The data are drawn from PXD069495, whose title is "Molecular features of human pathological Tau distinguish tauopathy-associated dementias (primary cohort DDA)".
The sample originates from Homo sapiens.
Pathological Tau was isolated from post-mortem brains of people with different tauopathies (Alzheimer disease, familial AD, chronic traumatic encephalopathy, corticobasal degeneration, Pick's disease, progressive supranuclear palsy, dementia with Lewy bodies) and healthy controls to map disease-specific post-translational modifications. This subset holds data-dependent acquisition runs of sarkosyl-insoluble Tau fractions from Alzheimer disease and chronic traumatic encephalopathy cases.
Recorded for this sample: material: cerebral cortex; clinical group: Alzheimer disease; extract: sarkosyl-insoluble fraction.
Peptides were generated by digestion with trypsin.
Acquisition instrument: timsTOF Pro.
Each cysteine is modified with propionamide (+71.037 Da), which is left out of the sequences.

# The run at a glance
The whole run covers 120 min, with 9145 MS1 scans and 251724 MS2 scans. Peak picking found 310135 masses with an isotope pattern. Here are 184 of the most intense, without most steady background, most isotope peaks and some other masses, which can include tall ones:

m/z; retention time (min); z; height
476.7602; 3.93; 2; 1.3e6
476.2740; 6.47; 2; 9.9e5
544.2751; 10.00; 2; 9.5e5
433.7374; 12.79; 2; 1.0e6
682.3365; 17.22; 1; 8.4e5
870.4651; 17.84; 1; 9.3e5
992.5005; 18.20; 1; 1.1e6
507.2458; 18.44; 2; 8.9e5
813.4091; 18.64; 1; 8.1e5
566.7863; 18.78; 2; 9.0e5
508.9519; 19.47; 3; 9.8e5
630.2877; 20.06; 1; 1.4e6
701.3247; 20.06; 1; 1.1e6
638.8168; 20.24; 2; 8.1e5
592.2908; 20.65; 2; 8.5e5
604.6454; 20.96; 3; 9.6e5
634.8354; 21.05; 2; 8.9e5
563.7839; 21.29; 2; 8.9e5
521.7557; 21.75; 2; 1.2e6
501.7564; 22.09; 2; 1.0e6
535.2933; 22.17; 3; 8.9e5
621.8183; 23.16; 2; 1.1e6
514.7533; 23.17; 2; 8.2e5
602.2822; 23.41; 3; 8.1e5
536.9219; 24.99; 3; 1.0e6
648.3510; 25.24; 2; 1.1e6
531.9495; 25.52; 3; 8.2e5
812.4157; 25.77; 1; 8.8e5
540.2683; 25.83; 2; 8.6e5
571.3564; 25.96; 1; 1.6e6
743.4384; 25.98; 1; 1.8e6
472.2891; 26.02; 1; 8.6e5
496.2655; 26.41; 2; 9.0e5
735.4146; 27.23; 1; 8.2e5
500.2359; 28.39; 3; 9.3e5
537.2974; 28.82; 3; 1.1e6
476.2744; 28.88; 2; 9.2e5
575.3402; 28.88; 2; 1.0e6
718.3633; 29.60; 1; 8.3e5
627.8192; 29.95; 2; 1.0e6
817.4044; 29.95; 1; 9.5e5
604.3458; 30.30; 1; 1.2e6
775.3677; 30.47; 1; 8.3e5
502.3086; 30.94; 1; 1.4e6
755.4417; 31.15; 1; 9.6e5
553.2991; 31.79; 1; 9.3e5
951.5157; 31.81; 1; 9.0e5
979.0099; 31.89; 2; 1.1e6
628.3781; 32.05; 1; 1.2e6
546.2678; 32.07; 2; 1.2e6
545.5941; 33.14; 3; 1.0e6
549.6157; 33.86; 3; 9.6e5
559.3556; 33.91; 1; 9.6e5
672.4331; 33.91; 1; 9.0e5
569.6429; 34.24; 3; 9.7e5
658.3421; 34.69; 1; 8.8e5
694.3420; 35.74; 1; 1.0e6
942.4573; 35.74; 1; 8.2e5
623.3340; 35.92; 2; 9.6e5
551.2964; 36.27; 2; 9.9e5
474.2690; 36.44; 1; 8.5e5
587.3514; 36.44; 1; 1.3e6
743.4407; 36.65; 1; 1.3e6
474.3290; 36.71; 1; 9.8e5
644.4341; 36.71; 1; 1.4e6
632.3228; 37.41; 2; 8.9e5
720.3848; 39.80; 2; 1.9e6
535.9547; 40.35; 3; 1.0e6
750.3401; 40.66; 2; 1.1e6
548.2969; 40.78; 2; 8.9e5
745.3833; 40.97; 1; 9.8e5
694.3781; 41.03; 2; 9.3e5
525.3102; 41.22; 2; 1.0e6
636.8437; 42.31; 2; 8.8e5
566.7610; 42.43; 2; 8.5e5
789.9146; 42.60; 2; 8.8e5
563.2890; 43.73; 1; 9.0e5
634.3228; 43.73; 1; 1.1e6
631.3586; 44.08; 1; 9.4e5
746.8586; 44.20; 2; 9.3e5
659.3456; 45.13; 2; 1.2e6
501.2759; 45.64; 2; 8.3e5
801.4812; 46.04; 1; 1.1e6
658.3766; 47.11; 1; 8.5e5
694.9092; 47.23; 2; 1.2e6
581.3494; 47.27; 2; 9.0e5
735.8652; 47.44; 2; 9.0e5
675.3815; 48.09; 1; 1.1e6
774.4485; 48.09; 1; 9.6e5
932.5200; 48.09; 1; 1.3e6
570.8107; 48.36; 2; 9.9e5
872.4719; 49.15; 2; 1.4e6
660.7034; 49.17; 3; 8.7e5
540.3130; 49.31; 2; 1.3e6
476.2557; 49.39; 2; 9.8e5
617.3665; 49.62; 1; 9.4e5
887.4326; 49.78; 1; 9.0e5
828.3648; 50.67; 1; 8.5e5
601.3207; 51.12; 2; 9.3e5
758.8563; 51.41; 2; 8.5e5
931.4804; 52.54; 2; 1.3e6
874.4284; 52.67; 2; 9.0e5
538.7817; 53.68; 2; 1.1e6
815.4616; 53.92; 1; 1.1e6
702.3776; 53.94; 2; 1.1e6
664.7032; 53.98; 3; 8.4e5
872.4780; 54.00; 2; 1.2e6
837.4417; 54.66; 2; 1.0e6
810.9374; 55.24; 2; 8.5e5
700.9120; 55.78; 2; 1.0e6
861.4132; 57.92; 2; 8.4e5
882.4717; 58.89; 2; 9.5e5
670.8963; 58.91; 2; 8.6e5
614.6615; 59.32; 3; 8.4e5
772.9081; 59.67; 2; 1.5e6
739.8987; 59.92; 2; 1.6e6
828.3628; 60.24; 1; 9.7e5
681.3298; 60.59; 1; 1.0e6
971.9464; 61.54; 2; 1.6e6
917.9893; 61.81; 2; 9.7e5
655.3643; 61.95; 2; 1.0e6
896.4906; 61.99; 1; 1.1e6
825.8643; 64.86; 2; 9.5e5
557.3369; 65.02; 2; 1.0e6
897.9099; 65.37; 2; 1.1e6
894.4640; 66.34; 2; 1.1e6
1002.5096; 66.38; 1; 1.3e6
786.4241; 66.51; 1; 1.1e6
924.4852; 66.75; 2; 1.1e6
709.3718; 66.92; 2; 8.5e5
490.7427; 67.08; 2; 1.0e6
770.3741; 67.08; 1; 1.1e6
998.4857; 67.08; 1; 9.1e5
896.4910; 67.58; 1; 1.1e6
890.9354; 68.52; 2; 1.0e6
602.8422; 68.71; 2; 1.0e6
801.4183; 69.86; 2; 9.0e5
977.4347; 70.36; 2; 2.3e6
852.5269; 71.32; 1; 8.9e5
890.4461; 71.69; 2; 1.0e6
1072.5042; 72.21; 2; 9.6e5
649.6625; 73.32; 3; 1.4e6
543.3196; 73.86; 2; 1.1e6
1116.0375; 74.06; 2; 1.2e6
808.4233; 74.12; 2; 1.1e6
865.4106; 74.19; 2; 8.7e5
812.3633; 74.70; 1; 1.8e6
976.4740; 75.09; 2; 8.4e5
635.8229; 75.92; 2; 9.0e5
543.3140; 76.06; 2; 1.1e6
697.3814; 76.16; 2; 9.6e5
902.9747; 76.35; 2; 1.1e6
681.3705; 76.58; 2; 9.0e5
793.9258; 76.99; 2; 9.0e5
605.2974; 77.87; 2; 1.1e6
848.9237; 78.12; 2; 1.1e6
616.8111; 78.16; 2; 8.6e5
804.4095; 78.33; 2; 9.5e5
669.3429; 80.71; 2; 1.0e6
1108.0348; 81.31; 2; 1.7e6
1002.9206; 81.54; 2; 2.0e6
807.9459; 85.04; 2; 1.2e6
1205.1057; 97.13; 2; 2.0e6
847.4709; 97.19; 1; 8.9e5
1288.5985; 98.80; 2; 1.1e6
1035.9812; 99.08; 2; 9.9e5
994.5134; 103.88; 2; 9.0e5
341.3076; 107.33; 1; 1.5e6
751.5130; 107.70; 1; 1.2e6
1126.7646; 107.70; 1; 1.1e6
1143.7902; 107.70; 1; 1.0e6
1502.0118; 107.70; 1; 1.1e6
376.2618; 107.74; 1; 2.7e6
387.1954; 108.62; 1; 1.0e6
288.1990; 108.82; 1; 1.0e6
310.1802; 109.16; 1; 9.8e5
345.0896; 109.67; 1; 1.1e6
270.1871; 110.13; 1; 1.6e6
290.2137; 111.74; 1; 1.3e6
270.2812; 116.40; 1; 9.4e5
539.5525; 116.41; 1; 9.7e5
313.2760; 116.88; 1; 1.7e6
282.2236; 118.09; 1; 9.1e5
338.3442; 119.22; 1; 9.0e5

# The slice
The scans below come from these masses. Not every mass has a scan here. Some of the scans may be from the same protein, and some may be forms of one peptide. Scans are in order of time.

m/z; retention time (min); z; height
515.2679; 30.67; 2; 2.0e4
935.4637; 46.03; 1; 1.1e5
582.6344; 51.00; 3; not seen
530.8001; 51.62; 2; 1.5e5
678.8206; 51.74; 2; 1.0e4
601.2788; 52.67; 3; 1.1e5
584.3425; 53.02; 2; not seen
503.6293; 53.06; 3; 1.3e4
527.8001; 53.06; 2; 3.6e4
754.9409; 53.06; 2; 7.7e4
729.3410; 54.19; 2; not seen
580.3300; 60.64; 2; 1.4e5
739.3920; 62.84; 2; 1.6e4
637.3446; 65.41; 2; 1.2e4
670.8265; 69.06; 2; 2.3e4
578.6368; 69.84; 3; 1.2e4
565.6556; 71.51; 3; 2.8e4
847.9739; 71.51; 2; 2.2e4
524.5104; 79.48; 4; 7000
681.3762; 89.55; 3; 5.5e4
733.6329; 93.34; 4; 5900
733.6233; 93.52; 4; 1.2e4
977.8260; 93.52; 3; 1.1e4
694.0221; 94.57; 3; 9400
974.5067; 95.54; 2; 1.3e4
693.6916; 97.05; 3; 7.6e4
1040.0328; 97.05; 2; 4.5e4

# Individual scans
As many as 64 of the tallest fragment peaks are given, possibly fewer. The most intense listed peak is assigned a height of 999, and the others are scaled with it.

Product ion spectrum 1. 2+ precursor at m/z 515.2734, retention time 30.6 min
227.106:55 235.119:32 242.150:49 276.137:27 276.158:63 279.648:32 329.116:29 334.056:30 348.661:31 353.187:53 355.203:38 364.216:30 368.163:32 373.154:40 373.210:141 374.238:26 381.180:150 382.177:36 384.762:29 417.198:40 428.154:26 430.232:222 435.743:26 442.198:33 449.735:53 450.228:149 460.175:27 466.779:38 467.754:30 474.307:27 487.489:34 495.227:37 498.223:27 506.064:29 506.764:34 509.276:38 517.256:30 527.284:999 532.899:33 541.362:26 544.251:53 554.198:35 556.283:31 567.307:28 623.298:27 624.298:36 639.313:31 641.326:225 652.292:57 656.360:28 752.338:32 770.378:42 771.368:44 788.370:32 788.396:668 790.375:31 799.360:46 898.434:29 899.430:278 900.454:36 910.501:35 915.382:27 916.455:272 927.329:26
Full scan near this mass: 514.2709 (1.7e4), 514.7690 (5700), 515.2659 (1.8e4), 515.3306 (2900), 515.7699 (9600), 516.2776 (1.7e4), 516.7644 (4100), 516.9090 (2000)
Suggested sequence: IQFNPGPEK (99%)
Protein: Glucosamine-6-phosphate deaminase 1 (GNPDA1, P46926)
Explained peaks: 242.150: b2 | 276.137: internal-QF | 276.158: y2 | 355.203: y3-H2O | 373.210: y3 | 381.180: internal-PGPE | 430.232: y4 | 506.764: parent-NH3²⁺ | 509.276: y5-H2O | 527.284: y5 | 624.298: y6-NH3 | 641.326: y6 | 770.378: y7-H2O | 771.368: y7-NH3 | 788.396: y7 | 899.430: y8-NH3 | 916.455: y8

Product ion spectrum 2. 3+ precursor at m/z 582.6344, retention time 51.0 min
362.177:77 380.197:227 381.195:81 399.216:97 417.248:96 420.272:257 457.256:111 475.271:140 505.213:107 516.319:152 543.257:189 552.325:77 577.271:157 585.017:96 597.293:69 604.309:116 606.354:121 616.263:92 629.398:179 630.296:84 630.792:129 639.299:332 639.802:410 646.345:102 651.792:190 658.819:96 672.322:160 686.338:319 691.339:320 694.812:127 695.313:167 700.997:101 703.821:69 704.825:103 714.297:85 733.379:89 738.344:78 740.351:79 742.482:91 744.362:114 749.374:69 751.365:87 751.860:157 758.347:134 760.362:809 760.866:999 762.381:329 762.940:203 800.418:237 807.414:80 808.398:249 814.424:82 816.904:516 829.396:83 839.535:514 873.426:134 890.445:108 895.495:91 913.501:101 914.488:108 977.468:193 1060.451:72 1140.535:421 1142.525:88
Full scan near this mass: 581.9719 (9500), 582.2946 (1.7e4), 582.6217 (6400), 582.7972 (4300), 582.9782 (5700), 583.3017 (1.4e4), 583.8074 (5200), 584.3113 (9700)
Suggested sequence: IILEHYSQASEWAAK (99%)
Protein: Glucosamine-6-phosphate deaminase 1 (GNPDA1, P46926)
Explained peaks: 457.256: y4-H2O | 475.271: y4 | 543.257: internal-LEHY | 604.309: y5 | 606.354: b5 | 630.296: y11-H2O²⁺ | 630.792: y11-NH3²⁺ | 639.299: y11²⁺ | 639.802: y11²⁺ isotope | 691.339: y6 | 694.812: y12-H2O²⁺ | 695.313: y12-NH3²⁺ | 703.821: y12²⁺ | 744.362: y7-H2O | 751.365: y13-H2O²⁺ | 751.860: y13-H2O²⁺ isotope | 760.362: y13²⁺ | 760.866: y13²⁺ isotope | 762.381: y7 | 808.398: y14-NH3²⁺ | 816.904: y14²⁺ | 890.445: y8 | 977.468: y9 | 1140.535: y10

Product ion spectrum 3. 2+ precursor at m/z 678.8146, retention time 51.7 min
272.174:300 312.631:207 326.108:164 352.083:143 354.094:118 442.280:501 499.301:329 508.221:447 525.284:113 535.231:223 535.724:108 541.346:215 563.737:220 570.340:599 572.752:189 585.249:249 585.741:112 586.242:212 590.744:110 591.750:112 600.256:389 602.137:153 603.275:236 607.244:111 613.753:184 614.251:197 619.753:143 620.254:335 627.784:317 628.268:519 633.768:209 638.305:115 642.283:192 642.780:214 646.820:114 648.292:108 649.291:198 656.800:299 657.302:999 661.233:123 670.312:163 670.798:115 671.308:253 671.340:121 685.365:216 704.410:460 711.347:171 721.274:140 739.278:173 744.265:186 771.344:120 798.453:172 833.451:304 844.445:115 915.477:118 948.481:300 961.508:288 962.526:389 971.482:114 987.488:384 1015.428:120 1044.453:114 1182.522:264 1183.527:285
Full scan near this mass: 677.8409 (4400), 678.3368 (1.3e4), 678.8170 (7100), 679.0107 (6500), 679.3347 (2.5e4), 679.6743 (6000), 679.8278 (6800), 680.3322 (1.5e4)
Suggested sequence: FNM[Oxidation]DEYVGLPR (99%)
Protein: Glucosamine-6-phosphate deaminase 1 (GNPDA1, P46926) (or a close relative)
Explained peaks: 272.174: y2 | 442.280: y4 | 541.346: y5 | 646.820: parent-CH4SO²⁺ | 670.312: parent-NH3²⁺ | 704.410: y6 | 833.451: y7 | 948.481: y8 | 1182.522: b10 | 1183.527: b10 isotope

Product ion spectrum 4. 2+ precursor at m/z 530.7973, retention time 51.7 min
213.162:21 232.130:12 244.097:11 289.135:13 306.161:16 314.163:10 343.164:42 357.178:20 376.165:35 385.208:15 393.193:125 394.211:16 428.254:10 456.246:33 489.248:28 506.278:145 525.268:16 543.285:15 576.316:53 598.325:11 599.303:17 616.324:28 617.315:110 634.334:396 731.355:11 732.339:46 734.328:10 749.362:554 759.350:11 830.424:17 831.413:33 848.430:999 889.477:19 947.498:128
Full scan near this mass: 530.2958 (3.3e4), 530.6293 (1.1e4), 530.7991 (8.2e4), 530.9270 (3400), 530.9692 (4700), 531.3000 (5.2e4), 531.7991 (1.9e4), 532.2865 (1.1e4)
Suggested sequence: LVVDQLSMR (99%)
Protein: Syntaxin-binding protein 1 (STXBP1, P61764)
Explained peaks: 213.162: b2 | 289.135: y2-NH3 | 306.161: y2 | 343.164: internal-VDQ | 357.178: internal-DQL | 376.165: y3-NH3 | 393.193: y3 | 456.246: internal-VDQL | 489.248: y4-NH3 | 506.278: y4 | 616.324: y5-H2O | 617.315: y5-NH3 | 634.334: y5 | 731.355: y6-H2O | 732.339: y6-NH3 | 749.362: y6 | 830.424: y7-H2O | 831.413: y7-NH3 | 848.430: y7 | 947.498: y8

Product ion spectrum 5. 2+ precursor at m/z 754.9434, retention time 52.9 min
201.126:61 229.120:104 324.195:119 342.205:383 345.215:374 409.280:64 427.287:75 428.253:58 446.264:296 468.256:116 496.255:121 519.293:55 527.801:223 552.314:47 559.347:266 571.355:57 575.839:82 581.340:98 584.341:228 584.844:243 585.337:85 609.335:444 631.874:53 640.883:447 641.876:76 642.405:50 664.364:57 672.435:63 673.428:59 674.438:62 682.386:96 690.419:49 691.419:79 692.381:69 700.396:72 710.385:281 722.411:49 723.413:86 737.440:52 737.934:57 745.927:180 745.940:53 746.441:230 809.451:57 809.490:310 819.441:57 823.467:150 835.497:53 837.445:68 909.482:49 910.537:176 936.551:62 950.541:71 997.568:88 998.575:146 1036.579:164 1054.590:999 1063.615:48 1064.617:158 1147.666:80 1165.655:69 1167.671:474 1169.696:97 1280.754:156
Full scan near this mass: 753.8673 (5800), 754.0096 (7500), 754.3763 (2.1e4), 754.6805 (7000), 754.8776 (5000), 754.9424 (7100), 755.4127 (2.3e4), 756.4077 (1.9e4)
Suggested sequence: EVLIGSTHILTPTK (99%)
Protein: a variant or close relative of Syntaxin-binding protein 1 (STXBP1, P61764)
Explained peaks: 201.126: a2 | 229.120: b2 | 324.195: b3-H2O | 342.205: b3 | 345.215: y3 | 428.253: y4-H2O | 446.264: y4 | 519.293: y10-NH3²⁺ | 527.801: y10²⁺ | 559.347: y5 | 581.340: b6-H2O | 584.341: y11²⁺ | 584.844: y11²⁺ isotope | 631.874: y12-H2O²⁺ | 640.883: y12²⁺ | 672.435: y6 | 682.386: b7-H2O | 690.419: y13²⁺ | 700.396: b7 | 745.927: parent-H2O²⁺ | 809.451: a8 | 809.490: y7 | 819.441: b8-H2O | 837.445: b8 | 910.537: y8 | 950.541: b9 | 997.568: y9 | 1036.579: y10-H2O | 1054.590: y10 | 1063.615: b10 | 1167.671: y11 | 1280.754: y12

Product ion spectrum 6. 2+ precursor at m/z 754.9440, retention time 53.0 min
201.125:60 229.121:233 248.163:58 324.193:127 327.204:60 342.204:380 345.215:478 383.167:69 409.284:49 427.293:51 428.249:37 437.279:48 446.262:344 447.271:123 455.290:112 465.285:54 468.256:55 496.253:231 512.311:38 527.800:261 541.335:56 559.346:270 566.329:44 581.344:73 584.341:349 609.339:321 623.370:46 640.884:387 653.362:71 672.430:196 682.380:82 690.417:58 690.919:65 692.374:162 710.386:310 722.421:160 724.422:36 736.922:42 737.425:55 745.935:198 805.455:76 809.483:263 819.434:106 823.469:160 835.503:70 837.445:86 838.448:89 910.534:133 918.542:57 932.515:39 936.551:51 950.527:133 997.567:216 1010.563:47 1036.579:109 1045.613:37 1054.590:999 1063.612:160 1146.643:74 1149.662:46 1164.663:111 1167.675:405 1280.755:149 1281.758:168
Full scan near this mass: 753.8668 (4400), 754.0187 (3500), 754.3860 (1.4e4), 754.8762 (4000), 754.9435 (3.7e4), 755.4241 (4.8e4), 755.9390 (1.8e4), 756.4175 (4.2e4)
The same precursor as scan 5 and at about the same time. The peaks in common include that scan's y9, y10, y10²⁺, y11, y11²⁺, y12, y12²⁺ and y13²⁺.
Suggested sequence: EVLIGSTHILTPTK (99%)
Protein: a variant or close relative of Syntaxin-binding protein 1 (STXBP1, P61764)
Explained peaks: 201.125: a2 | 229.121: b2 | 248.163: y2 | 324.193: b3-H2O | 327.204: y3-H2O | 342.204: b3 | 345.215: y3 | 383.167: internal-GSTH | 427.293: a4 | 428.249: y4-H2O | 437.279: b4-H2O | 446.262: y4 | 455.290: b4 | 465.285: internal-THIL | 512.311: b5 | 527.800: y10²⁺ | 541.335: y5-H2O | 559.346: y5 | 584.341: y11²⁺ | 640.884: y12²⁺ | 672.430: y6 | 682.380: b7-H2O | 690.417: y13²⁺ | 690.919: y13²⁺ isotope | 745.935: parent-H2O²⁺ | 809.483: y7 | 819.434: b8-H2O | 837.445: b8 | 838.448: b8 isotope | 910.534: y8 | 932.515: b9-H2O | 950.527: b9 | 997.567: y9 | 1036.579: y10-H2O | 1045.613: b10-H2O | 1054.590: y10 | 1063.612: b10 | 1146.643: b11-H2O | 1149.662: y11-H2O | 1164.663: b11 | 1167.675: y11 | 1280.755: y12 | 1281.758: y12 isotope

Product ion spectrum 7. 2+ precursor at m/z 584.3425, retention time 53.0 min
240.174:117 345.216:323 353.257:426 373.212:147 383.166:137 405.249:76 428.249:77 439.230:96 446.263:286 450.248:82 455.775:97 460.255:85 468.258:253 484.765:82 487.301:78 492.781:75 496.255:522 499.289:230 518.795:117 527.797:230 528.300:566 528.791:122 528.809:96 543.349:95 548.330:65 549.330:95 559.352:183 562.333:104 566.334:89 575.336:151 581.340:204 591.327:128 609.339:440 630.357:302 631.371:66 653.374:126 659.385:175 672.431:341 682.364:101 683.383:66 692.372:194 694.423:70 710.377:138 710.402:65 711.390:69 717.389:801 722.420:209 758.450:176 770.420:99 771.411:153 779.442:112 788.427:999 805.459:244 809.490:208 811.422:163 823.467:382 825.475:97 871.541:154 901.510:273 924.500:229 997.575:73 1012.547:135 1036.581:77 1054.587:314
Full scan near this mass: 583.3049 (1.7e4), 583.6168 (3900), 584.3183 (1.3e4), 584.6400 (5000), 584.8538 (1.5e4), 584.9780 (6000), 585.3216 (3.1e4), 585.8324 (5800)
Relative to scan 5, this peptide measures about 341.20 Da lighter. Recurring here: scan 5's y3, y4, y5, y6, y7, y9, y10 and y10²⁺. Shifted by that mass: that scan's b8 to 496.255 (b5 here), b9 to 609.339 (b6 here), b10 to 722.420 (b7 here).
Suggested sequence: IGSTHILTPTK (99%)
Protein: a variant or close relative of Syntaxin-binding protein 1 (STXBP1, P61764)
Explained peaks: 345.216: y3 | 383.166: internal-GSTH | 405.249: y7²⁺ | 428.249: y4-H2O | 439.230: internal-STHI | 446.263: y4 | 455.775: y8²⁺ | 468.258: a5 | 496.255: b5 | 499.289: y9²⁺ | 518.795: y10-H2O²⁺ | 527.797: y10²⁺ | 559.352: y5 | 575.336: parent-H2O²⁺ | 581.340: a6 | 591.327: b6-H2O | 609.339: b6 | 672.431: y6 | 694.423: a7 | 722.420: b7 | 805.459: b8-H2O | 809.490: y7 | 823.467: b8 | 997.575: y9 | 1036.581: y10-H2O | 1054.587: y10

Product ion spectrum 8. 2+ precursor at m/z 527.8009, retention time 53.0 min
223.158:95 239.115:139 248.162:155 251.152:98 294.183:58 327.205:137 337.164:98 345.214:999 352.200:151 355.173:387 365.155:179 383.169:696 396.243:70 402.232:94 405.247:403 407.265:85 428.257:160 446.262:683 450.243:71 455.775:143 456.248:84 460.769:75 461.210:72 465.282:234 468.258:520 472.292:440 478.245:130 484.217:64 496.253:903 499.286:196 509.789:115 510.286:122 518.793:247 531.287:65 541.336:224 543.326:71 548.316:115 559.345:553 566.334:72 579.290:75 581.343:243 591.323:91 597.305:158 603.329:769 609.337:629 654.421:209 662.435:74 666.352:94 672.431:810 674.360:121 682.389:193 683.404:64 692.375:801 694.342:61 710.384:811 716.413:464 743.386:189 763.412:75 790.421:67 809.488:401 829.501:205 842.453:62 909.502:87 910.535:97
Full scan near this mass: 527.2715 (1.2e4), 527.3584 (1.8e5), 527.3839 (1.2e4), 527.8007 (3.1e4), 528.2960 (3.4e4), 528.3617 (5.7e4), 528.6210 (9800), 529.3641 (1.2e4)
Against scan 7, the neutral mass is about 113.08 Da lighter. The peaks in common include that scan's y3, y4, y5, y6, y7, y7²⁺, y8²⁺ and y9²⁺. Moved by the same mass: that scan's b5 to 383.169 (b4 here), b6 to 496.253 (b5 here), b7 to 609.337 (b6 here), b8 to 710.384 (b7 here).
Suggested sequence: GSTHILTPTK (99%)
Protein: a variant or close relative of Syntaxin-binding protein 1 (STXBP1, P61764)
Explained peaks: 239.115: internal-TH | 248.162: y2 | 251.152: internal-HI | 327.205: y3-H2O | 345.214: y3 | 352.200: internal-THI | 355.173: a4 | 365.155: b4-H2O | 383.169: b4 | 396.243: y7-H2O²⁺ | 405.247: y7²⁺ | 428.257: y4-H2O | 446.262: y4 | 455.775: y8²⁺ | 465.282: internal-THIL | 468.258: a5 | 478.245: b5-H2O | 496.253: b5 | 499.286: y9²⁺ | 518.793: parent-H2O²⁺ | 541.336: y5-H2O | 559.345: y5 | 581.343: a6 | 591.323: b6-H2O | 609.337: b6 | 654.421: y6-H2O | 672.431: y6 | 682.389: a7 | 692.375: b7-H2O | 710.384: b7 | 809.488: y7 | 910.535: y8

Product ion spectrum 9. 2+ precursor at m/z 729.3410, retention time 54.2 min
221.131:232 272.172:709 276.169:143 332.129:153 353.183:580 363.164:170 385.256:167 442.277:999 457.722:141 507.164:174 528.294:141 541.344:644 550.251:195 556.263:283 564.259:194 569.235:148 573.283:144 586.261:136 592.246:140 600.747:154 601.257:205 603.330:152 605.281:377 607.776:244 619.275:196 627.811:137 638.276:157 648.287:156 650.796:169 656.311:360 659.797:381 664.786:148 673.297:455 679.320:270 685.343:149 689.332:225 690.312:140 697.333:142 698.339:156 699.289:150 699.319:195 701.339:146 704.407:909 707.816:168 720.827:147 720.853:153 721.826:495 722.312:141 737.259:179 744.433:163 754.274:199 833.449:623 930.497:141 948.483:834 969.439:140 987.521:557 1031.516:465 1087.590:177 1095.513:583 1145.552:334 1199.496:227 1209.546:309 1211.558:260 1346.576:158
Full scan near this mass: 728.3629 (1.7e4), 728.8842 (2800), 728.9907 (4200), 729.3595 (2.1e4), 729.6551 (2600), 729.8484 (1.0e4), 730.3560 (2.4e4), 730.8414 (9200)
Against scan 3, this peptide measures about 101.05 Da heavier. Shared peaks include that scan's y2, y4, y5, y6, y7 and y8.
Suggested sequence: TFNM[Oxidation]DEYVGLPR (99%)
Protein: Glucosamine-6-phosphate deaminase 1 (GNPDA1, P46926) (or a close relative)
Explained peaks: 221.131: a2 | 272.172: y2 | 363.164: b3 | 385.256: y3 | 442.277: y4 | 541.344: y5 | 573.283: y10-CH4SO²⁺ | 605.281: y10²⁺ | 704.407: y6 | 720.827: parent-NH3²⁺ | 754.274: b6 | 833.449: y7 | 948.483: y8 | 1031.516: y9-CH4SO | 1095.513: y9 | 1145.552: y10-CH4SO | 1209.546: y10

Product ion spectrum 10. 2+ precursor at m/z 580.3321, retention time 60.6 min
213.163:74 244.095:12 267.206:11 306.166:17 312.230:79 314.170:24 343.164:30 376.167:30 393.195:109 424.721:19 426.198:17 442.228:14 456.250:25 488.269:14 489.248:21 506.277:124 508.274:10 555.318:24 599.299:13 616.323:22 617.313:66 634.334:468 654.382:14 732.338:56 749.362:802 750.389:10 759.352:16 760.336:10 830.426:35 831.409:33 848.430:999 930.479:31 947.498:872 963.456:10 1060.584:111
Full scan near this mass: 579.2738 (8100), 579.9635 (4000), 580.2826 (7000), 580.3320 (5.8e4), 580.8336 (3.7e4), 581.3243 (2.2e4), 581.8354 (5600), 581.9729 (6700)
Compared with scan 4, the neutral mass is about 99.07 Da heavier. The peaks in common include that scan's y3, y4, y5, y6, y7 and y8. Shifted by that mass: that scan's b2 to 312.230 (b3 here).
Suggested sequence: VLVVDQLSMR (99%)
Protein: Syntaxin-binding protein 1 (STXBP1, P61764)
Explained peaks: 213.163: b2 | 244.095: internal-DQ | 312.230: b3 | 314.170: internal-VVD | 343.164: internal-VDQ | 376.167: y3-NH3 | 393.195: y3 | 424.721: y7²⁺ | 442.228: internal-VVDQ | 456.250: internal-VDQL | 488.269: y4-H2O | 489.248: y4-NH3 | 506.277: y4 | 616.323: y5-H2O | 617.313: y5-NH3 | 634.334: y5 | 654.382: b6 | 732.338: y6-NH3 | 749.362: y6 | 830.426: y7-H2O | 831.409: y7-NH3 | 848.430: y7 | 930.479: y8-NH3 | 947.498: y8 | 1060.584: y9

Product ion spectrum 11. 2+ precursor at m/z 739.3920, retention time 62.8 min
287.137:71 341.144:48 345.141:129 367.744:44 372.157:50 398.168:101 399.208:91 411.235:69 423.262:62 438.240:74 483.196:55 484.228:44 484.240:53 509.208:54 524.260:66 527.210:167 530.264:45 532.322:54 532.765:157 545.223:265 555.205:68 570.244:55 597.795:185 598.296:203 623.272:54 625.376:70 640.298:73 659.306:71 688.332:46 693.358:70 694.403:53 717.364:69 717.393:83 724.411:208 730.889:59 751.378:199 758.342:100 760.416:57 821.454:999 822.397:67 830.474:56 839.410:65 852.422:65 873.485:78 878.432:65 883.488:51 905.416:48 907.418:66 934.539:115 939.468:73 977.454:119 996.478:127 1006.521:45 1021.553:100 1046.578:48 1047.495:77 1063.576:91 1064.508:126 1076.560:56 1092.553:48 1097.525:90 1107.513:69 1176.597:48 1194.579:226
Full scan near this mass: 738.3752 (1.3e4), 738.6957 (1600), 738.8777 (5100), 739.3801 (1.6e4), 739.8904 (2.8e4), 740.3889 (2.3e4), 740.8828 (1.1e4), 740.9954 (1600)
Suggested sequence: LGLPTGSTPLGCYK (99%)
Protein: Glucosamine-6-phosphate deaminase 1 (GNPDA1, P46926) (or a close relative)
Explained peaks: 484.228: y3 | 597.795: y11²⁺ | 598.296: y11²⁺ isotope | 751.378: y6 | 852.422: y7 | 939.468: y8 | 996.478: y9 | 1097.525: y10 | 1194.579: y11

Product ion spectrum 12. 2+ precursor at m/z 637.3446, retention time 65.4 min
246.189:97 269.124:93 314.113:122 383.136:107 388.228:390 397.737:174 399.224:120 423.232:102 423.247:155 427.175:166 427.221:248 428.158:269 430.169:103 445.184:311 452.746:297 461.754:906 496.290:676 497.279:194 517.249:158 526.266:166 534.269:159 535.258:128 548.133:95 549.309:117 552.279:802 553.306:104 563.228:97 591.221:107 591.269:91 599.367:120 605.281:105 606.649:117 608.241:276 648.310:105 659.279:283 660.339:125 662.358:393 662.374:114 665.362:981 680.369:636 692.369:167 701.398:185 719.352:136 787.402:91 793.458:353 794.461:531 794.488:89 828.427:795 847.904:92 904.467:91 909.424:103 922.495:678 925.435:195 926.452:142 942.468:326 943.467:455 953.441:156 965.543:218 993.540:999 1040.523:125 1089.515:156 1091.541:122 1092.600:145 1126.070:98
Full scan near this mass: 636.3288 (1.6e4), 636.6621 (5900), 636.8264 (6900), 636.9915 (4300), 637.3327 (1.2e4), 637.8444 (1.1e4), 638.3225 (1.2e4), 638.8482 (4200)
Suggested sequence: REPLPSLEAVY (98%)
Protein: Syntaxin-binding protein 1 (STXBP1, P61764)
Explained peaks: 269.124: b2-NH3 | 388.228: b7-H2O²⁺ | 427.221: internal-PSLE | 452.746: b8-H2O²⁺ | 461.754: b8²⁺ | 496.290: b4 | 497.279: b9²⁺ | 662.358: b6-H2O | 680.369: b6 | 793.458: b7 | 922.495: b8 | 965.543: a9 | 993.540: b9 | 1092.600: b10

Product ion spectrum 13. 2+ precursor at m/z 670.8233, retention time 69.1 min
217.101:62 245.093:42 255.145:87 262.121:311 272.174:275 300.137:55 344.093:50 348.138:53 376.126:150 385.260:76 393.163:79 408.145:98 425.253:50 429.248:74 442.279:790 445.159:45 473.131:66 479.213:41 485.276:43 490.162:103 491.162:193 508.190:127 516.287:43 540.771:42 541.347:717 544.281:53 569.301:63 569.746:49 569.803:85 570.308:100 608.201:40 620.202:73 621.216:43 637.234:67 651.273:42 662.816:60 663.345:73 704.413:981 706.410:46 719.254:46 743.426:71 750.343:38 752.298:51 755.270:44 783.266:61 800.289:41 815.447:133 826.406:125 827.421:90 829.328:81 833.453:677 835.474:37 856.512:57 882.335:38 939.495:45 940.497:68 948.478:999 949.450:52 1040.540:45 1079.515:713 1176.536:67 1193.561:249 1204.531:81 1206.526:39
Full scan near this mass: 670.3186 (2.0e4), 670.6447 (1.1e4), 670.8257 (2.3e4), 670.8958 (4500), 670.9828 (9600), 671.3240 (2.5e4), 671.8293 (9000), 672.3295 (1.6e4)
Compared with scan 3, the neutral mass is about 15.98 Da lighter. Shared peaks include that scan's y2, y4, y5, y6, y7 and y8.
Suggested sequence: FNMDEYVGLPR (99%)
Protein: Glucosamine-6-phosphate deaminase 1 (GNPDA1, P46926) (or a close relative)
Explained peaks: 245.093: b2-NH3 | 255.145: y2-NH3 | 262.121: b2 | 272.174: y2 | 376.126: b3-NH3 | 385.260: y3 | 393.163: b3 | 408.145: internal-DEY | 425.253: y4-NH3 | 442.279: y4 | 490.162: internal-NMDE | 491.162: b4-NH3 | 508.190: b4 | 541.347: y5 | 620.202: b5-NH3 | 637.234: b5 | 704.413: y6 | 783.266: b6-NH3 | 800.289: b6 | 815.447: y7-H2O | 833.453: y7 | 882.335: b7-NH3 | 948.478: y8 | 1079.515: y9 | 1176.536: y10-NH3 | 1193.561: y10

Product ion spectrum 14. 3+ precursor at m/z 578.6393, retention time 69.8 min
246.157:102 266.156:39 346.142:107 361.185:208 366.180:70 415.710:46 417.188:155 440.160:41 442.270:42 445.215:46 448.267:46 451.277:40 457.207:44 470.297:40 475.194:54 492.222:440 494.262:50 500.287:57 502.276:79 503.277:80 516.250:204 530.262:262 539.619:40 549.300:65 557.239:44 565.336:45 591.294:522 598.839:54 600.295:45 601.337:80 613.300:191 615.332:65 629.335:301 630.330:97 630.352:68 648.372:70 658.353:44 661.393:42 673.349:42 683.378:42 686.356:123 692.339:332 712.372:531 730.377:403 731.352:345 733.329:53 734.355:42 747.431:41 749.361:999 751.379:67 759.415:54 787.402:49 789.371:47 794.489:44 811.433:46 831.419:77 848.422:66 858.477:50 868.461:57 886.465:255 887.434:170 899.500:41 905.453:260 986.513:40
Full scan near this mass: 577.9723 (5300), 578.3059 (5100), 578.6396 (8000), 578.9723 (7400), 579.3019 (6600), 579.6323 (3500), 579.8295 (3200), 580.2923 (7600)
Suggested sequence: VPTM[Oxidation]ALTVGVGTVMDAR (99%)
Protein: Glucosamine-6-phosphate deaminase 1 (GNPDA1, P46926) (or a close relative)
Explained peaks: 246.157: y2 | 346.142: internal-PTM[Oxidation] | 361.185: y3 | 366.180: y7-H2O²⁺ | 415.710: y8-H2O²⁺ | 445.215: b4 | 475.194: y4-NH3 | 492.222: y4 | 516.250: b5 | 530.262: internal-PTM[Oxidation]AL | 565.336: b6-CH4SO | 591.294: y5 | 601.337: a6 | 629.335: b6 | 692.339: y6 | 712.372: b7-H2O | 730.377: b7 | 731.352: y7-H2O | 749.361: y7 | 811.433: b8-H2O | 831.419: y8-NH3 | 848.422: y8 | 858.477: a9 | 868.461: b9-H2O | 886.465: b9 | 887.434: y9-H2O | 905.453: y9 | 986.513: y10-H2O

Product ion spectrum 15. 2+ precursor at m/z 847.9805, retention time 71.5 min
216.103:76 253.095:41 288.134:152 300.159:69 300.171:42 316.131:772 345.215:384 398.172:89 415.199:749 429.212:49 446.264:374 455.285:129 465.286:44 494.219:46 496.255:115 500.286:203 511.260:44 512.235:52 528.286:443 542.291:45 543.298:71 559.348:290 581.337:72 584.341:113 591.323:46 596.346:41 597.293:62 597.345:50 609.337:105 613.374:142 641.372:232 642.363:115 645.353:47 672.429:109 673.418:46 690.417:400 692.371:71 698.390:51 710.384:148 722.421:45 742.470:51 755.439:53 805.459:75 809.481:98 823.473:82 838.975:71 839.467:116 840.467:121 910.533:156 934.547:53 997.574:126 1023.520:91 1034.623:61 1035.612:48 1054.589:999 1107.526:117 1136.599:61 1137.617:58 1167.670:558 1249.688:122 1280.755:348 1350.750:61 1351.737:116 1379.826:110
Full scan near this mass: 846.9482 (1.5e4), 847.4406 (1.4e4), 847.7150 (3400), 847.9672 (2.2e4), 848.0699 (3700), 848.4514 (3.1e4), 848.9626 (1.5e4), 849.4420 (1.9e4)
Relative to scan 6, this peptide measures about 186.07 Da heavier. The peaks in common include that scan's y7, y8, y9, y10, y11, y11²⁺, y12 and y13²⁺. Moved by the same mass: that scan's b2 to 415.199 (b3 here), b3 to 528.286 (b4 here), b4 to 641.372 (b5 here), b5 to 698.390 (b6 here), b8 to 1023.520 (b9 here).
Suggested sequence: WEVLIGSTHILTPTK (99%)
Protein: a variant or close relative of Syntaxin-binding protein 1 (STXBP1, P61764)
Explained peaks: 288.134: a2 | 316.131: b2 | 345.215: y3 | 415.199: b3 | 446.264: y4 | 455.285: internal-EVLI | 500.286: a4 | 528.286: b4 | 559.348: y5 | 584.341: y11²⁺ | 613.374: a5 | 641.372: b5 | 672.429: y6 | 690.417: y13²⁺ | 698.390: b6 | 809.481: y7 | 838.975: parent-H2O²⁺ | 839.467: parent-NH3²⁺ | 910.533: y8 | 997.574: y9 | 1023.520: b9 | 1054.589: y10 | 1136.599: b10 | 1167.670: y11 | 1249.688: b11 | 1280.755: y12 | 1350.750: b12 | 1379.826: y13

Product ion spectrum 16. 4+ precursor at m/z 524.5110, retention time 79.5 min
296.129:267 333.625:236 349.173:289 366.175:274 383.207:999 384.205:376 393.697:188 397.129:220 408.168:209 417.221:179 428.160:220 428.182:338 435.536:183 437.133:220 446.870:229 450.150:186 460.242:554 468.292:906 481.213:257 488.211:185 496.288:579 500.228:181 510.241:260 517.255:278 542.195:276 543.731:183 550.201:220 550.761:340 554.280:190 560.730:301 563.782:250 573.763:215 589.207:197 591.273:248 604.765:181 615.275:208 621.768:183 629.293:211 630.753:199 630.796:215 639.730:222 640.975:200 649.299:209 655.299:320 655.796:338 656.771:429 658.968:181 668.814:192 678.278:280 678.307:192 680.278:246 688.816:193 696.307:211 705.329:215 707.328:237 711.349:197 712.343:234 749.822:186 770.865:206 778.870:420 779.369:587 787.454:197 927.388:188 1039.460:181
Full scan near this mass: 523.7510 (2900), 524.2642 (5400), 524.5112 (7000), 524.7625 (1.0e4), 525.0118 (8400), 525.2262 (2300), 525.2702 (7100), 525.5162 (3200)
Suggested sequence: unassigned

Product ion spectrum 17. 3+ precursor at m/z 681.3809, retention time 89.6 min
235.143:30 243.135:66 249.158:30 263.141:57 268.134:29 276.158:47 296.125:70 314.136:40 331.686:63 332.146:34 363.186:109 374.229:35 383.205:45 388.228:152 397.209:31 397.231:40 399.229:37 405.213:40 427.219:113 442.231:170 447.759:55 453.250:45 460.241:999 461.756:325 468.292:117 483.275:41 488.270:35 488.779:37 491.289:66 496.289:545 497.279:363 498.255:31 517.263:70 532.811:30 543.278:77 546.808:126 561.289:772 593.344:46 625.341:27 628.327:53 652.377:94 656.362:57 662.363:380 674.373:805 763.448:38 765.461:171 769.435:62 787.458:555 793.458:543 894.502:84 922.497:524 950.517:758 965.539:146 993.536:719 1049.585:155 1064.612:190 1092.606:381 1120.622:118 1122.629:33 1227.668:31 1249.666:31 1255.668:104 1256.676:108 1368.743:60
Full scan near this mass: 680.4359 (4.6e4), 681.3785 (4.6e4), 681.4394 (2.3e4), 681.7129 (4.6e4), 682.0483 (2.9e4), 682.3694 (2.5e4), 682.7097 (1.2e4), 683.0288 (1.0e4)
Against scan 12, this peptide measures about 768.45 Da heavier. The peaks in common include scan 12's b4, b7, b8, b8²⁺, b9, b9²⁺ and b10.
Suggested sequence: REPLPSLEAVYLITPSEK (99%)
Protein: Syntaxin-binding protein 1 (STXBP1, P61764)
Explained peaks: 235.143: internal-VY-CO | 243.135: internal-LE | 263.141: internal-VY | 276.158: y2 | 296.125: internal-PSE-H2O | 314.136: internal-PSE | 331.686: b6-H2O²⁺ | 363.186: y3 | 383.205: b3 | 388.228: b7-H2O²⁺ | 397.231: b7²⁺ | 427.219: internal-PSLE | 442.231: y4-H2O | 460.241: y4 | 461.756: b8²⁺ | 468.292: a4 | 488.270: b9-H2O²⁺ | 491.289: internal-YLIT | 496.289: b4 | 497.279: b9²⁺ | 498.255: internal-PSLEA | 543.278: y5-H2O | 546.808: b10²⁺ | 561.289: y5 | 593.344: b5 | 625.341: y11²⁺ | 628.327: b11²⁺ | 656.362: y6-H2O | 662.363: b6-H2O | 674.373: y6 | 765.461: a7 | 769.435: y7-H2O | 787.458: y7 | 793.458: b7 | 894.502: a8 | 922.497: b8 | 950.517: y8 | 965.539: a9 | 993.536: b9 | 1049.585: y9 | 1064.612: a10 | 1092.606: b10 | 1120.622: y10 | 1227.668: a11 | 1249.666: y11 | 1255.668: b11 | 1256.676: b11 isotope | 1368.743: b12

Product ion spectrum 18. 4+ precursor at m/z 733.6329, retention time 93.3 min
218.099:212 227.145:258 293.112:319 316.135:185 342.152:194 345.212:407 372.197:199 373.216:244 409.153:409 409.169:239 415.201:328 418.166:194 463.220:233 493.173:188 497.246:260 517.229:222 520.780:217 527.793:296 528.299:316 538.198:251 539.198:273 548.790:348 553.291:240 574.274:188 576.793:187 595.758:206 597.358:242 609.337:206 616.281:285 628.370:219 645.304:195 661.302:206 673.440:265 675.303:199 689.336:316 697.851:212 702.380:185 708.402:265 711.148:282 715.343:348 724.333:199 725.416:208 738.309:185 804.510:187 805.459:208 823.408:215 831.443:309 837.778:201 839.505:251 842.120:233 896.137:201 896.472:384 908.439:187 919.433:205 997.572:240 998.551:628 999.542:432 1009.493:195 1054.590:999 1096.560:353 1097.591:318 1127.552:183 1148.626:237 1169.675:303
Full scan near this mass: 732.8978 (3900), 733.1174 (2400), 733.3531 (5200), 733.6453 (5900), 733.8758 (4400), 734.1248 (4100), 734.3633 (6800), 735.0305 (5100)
Compared with scan 15, this peptide measures about 1236.56 Da heavier. The peaks in common include that scan's y3, y9 and y10.
Suggested sequence: CAYEVTQAN[Deamidated]GKWEVLIGSTHILTPTK (75%); or CAYEVTQANGKWEVLIGSTHILTPTK isolated at M+1 (5%); or CAYEVTQ[Deamidated]ANGKWEVLIGSTHILTPTK (5%)
Protein: a variant or close relative of Syntaxin-binding protein 1 (STXBP1, P61764)
Explained peaks (first sequence): 345.212: y3 | 409.153: b3 | 463.220: internal-AYEV | 527.793: y10²⁺ | 528.299: y10²⁺ isotope | 538.198: b4 | 738.309: b6 | 896.137: y24³⁺ | 896.472: y24³⁺ isotope | 997.572: y9 | 1054.590: y10 | 1097.591: y20²⁺

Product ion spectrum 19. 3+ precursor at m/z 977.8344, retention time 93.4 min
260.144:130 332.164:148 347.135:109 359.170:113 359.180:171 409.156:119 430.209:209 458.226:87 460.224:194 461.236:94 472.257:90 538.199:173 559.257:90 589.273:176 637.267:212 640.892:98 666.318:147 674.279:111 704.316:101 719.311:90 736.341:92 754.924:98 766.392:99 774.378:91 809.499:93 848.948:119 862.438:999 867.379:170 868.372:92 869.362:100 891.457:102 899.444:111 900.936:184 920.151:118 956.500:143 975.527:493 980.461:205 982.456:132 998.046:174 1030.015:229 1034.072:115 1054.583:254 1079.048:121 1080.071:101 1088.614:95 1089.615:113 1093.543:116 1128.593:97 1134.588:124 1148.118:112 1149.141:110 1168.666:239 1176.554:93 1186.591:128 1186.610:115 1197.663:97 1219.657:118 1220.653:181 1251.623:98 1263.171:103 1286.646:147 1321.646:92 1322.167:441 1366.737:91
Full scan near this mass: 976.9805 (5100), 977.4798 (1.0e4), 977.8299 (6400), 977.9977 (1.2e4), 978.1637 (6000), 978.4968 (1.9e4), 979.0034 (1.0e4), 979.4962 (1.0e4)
Suggested sequence: CAYEVTQAN[Deamidated]GKWEVLIGSTHILTPTK (45%)
Protein: a variant or close relative of Syntaxin-binding protein 1 (STXBP1, P61764), if the peptide is right
Explained peaks: 409.156: b3 | 538.199: b4 | 637.267: b5 | 640.892: y12²⁺ | 754.924: y14²⁺ | 809.499: y7 | 998.046: y18²⁺ | 1054.583: y10 | 1148.118: y21²⁺ | 1197.663: y22²⁺

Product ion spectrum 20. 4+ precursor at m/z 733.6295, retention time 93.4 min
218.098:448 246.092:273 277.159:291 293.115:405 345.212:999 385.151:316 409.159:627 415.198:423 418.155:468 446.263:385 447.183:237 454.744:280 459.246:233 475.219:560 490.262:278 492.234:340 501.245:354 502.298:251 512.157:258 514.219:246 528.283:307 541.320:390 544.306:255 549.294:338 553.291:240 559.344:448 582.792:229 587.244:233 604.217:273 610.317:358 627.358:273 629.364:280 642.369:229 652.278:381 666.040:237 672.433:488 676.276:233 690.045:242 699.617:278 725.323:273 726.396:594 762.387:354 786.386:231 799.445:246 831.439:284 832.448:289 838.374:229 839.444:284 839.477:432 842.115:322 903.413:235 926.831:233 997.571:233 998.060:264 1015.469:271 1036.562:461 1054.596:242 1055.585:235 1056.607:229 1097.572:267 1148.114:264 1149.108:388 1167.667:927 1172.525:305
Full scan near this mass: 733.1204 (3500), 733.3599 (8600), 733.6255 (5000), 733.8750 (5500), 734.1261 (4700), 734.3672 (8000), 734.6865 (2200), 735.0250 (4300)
Relative to scan 15, the neutral mass is about 1236.54 Da heavier. Recurring here: that scan's y3, y4, y5, y6, y9, y10 and y11.
Suggested sequence: CAYEVTQAN[Deamidated]GKWEVLIGSTHILTPTK (75%)
Protein: a variant or close relative of Syntaxin-binding protein 1 (STXBP1, P61764), if the peptide is right
Explained peaks: 218.098: a2 | 246.092: b2 | 345.212: y3 | 409.159: b3 | 415.198: internal-WEV | 446.263: y4 | 501.245: internal-GKWE | 528.283: internal-WEVL | 559.344: y5 | 627.358: y17³⁺ | 672.433: y6 | 839.477: y15-NH3²⁺ | 997.571: y9 | 998.060: y18²⁺ | 1036.562: y10-H2O | 1054.596: y10 | 1148.114: y21²⁺ | 1167.667: y11

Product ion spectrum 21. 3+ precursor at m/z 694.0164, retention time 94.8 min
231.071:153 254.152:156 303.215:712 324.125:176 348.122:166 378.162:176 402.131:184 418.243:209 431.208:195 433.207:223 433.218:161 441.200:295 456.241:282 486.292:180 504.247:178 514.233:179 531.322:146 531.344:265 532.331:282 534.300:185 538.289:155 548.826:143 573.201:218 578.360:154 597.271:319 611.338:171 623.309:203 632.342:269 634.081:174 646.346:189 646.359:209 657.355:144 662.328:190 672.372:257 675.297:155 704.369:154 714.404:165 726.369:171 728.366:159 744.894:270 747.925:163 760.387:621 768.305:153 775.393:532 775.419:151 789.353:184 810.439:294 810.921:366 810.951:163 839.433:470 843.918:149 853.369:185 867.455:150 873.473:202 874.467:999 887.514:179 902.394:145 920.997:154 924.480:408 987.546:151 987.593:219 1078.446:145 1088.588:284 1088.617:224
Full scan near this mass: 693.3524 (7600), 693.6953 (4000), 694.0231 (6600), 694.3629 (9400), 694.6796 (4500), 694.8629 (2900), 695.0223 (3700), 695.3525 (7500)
Suggested sequence: MTDIMTEGITIVEDIN[Deamidated]KR (99%)
Protein: Syntaxin-binding protein 1 (STXBP1, P61764)
Explained peaks: 303.215: y2 | 348.122: b3 | 418.243: y3 | 531.322: y4 | 646.346: y5 | 675.297: b6-H2O | 744.894: y13²⁺ | 775.393: y6 | 874.467: y7 | 924.480: y16²⁺ | 987.546: y8 | 1088.588: y9

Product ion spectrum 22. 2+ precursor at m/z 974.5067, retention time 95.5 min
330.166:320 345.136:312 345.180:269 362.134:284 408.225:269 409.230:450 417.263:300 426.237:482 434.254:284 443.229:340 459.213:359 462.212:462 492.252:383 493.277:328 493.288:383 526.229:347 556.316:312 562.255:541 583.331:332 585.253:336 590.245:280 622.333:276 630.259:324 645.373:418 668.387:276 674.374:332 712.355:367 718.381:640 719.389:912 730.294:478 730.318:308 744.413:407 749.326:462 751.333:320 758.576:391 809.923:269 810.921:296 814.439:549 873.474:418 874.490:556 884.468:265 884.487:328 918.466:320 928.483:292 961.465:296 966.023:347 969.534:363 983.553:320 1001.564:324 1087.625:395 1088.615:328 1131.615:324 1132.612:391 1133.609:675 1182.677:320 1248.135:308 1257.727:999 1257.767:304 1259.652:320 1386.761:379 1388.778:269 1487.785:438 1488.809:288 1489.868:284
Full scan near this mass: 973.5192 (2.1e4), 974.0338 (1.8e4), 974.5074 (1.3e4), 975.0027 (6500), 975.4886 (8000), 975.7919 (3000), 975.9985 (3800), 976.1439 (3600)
Suggested sequence: TDIMTEGITIVEDINKR (99%)
Protein: Syntaxin-binding protein 1 (STXBP1, P61764)
Explained peaks: 330.166: b3 | 417.263: y3 | 562.255: b5 | 645.373: y5 | 730.318: b7-H2O | 744.413: y13²⁺ | 809.923: y14²⁺ | 873.474: y7 | 969.534: y8-NH3 | 1087.625: y9 | 1182.677: y10-H2O | 1257.727: y11 | 1386.761: y12 | 1487.785: y13

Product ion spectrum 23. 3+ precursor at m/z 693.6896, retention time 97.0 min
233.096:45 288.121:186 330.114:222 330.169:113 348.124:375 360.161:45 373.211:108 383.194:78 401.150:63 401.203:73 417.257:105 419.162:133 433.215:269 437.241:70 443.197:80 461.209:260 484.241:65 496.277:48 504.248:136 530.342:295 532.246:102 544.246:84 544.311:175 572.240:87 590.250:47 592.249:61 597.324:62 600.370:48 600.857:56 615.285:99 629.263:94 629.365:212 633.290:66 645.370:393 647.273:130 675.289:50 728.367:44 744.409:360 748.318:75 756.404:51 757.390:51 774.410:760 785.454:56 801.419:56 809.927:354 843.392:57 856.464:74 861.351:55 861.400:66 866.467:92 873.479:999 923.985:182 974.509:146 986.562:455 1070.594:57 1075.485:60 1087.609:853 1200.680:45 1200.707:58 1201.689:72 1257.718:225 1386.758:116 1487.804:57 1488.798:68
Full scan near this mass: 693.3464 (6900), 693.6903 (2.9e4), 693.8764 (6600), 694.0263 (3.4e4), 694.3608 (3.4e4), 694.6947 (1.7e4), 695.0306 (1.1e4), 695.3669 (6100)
Against scan 21, the neutral mass is about 0.98 Da lighter. Shared peaks include that scan's b3. Moved by the same mass: that scan's y3 to 417.257, y4 to 530.342, y5 to 645.370, y6 to 774.410, y7 to 873.479.
Suggested sequence: MTDIMTEGITIVEDINKR (99%)
Protein: Syntaxin-binding protein 1 (STXBP1, P61764)
Explained peaks: 233.096: b2 | 288.121: internal-TEG | 330.114: b3-H2O | 330.169: internal-TDI | 348.124: b3 | 360.161: internal-DIM | 401.203: internal-TEGI | 417.257: y3 | 419.162: internal-MTEG | 433.215: a4 | 437.241: y7²⁺ | 443.197: b4-H2O | 461.209: b4 | 530.342: y4 | 544.311: y9²⁺ | 592.249: b5 | 600.857: y10²⁺ | 629.365: y11²⁺ | 645.370: y5 | 675.289: b6-H2O | 744.409: y13²⁺ | 756.404: y6-H2O | 757.390: y6-NH3 | 774.410: y6 | 801.419: y14-NH3²⁺ | 809.927: y14²⁺ | 856.464: y7-NH3 | 861.351: b8-H2O | 866.467: y15²⁺ | 873.479: y7 | 923.985: y16²⁺ | 974.509: y17²⁺ | 986.562: y8 | 1070.594: y9-NH3 | 1075.485: b10-H2O | 1087.609: y9 | 1200.707: y10 | 1257.718: y11 | 1386.758: y12 | 1487.804: y13 | 1488.798: y13 isotope

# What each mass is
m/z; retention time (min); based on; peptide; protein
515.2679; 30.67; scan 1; IQFNPGPEK; GNPDA1
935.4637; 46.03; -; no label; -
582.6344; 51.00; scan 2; IILEHYSQASEWAAK; GNPDA1
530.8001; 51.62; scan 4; LVVDQLSMR; STXBP1
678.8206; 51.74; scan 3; FNM[Oxidation]DEYVGLPR; GNPDA1 (or a close relative)
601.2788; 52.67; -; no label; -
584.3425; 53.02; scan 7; IGSTHILTPTK; a variant or close relative of STXBP1
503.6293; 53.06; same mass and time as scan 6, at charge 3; EVLIGSTHILTPTK; a variant or close relative of STXBP1
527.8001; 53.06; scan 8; GSTHILTPTK; a variant or close relative of STXBP1
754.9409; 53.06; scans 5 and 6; EVLIGSTHILTPTK; a variant or close relative of STXBP1
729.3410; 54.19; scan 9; TFNM[Oxidation]DEYVGLPR; GNPDA1 (or a close relative)
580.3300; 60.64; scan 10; VLVVDQLSMR; STXBP1
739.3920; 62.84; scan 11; LGLPTGSTPLGCYK; GNPDA1 (or a close relative)
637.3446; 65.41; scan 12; REPLPSLEAVY; STXBP1
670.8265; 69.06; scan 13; FNMDEYVGLPR; GNPDA1 (or a close relative)
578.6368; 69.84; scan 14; VPTM[Oxidation]ALTVGVGTVMDAR; GNPDA1 (or a close relative)
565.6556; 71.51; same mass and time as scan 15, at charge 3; WEVLIGSTHILTPTK; a variant or close relative of STXBP1
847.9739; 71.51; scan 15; WEVLIGSTHILTPTK; a variant or close relative of STXBP1
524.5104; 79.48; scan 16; no label; -
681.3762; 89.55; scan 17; REPLPSLEAVYLITPSEK; STXBP1
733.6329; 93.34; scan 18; CAYEVTQAN[Deamidated]GKWEVLIGSTHILTPTK (modification uncertain); a variant or close relative of STXBP1
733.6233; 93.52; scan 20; CAYEVTQAN[Deamidated]GKWEVLIGSTHILTPTK (uncertain); a variant or close relative of STXBP1, if the peptide is right
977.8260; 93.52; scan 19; CAYEVTQAN[Deamidated]GKWEVLIGSTHILTPTK (only a guess); a variant or close relative of STXBP1, if the peptide is right
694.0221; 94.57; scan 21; MTDIMTEGITIVEDIN[Deamidated]KR; STXBP1
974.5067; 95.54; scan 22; TDIMTEGITIVEDINKR; STXBP1
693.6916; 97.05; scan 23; MTDIMTEGITIVEDINKR; STXBP1
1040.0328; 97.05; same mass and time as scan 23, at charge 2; MTDIMTEGITIVEDINKR; STXBP1

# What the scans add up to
- Scans 1, 2, 3, 9, 11, 13 and 14: 6 peptides of Glucosamine-6-phosphate deaminase 1 (GNPDA1, P46926). These scans cover residues 4-18, 25-33, 37-50, 68-79 and 181-197 of its 289 residues. 4 of the peptides could also come from a close relative.
- Scans 4, 5, 6, 7, 8, 10, 12, 15, 17, 18, 21, 22 and 23: 11 peptides of Syntaxin-binding protein 1 (STXBP1, P61764) or of its close relatives. Scans 19 and 20 may belong here too.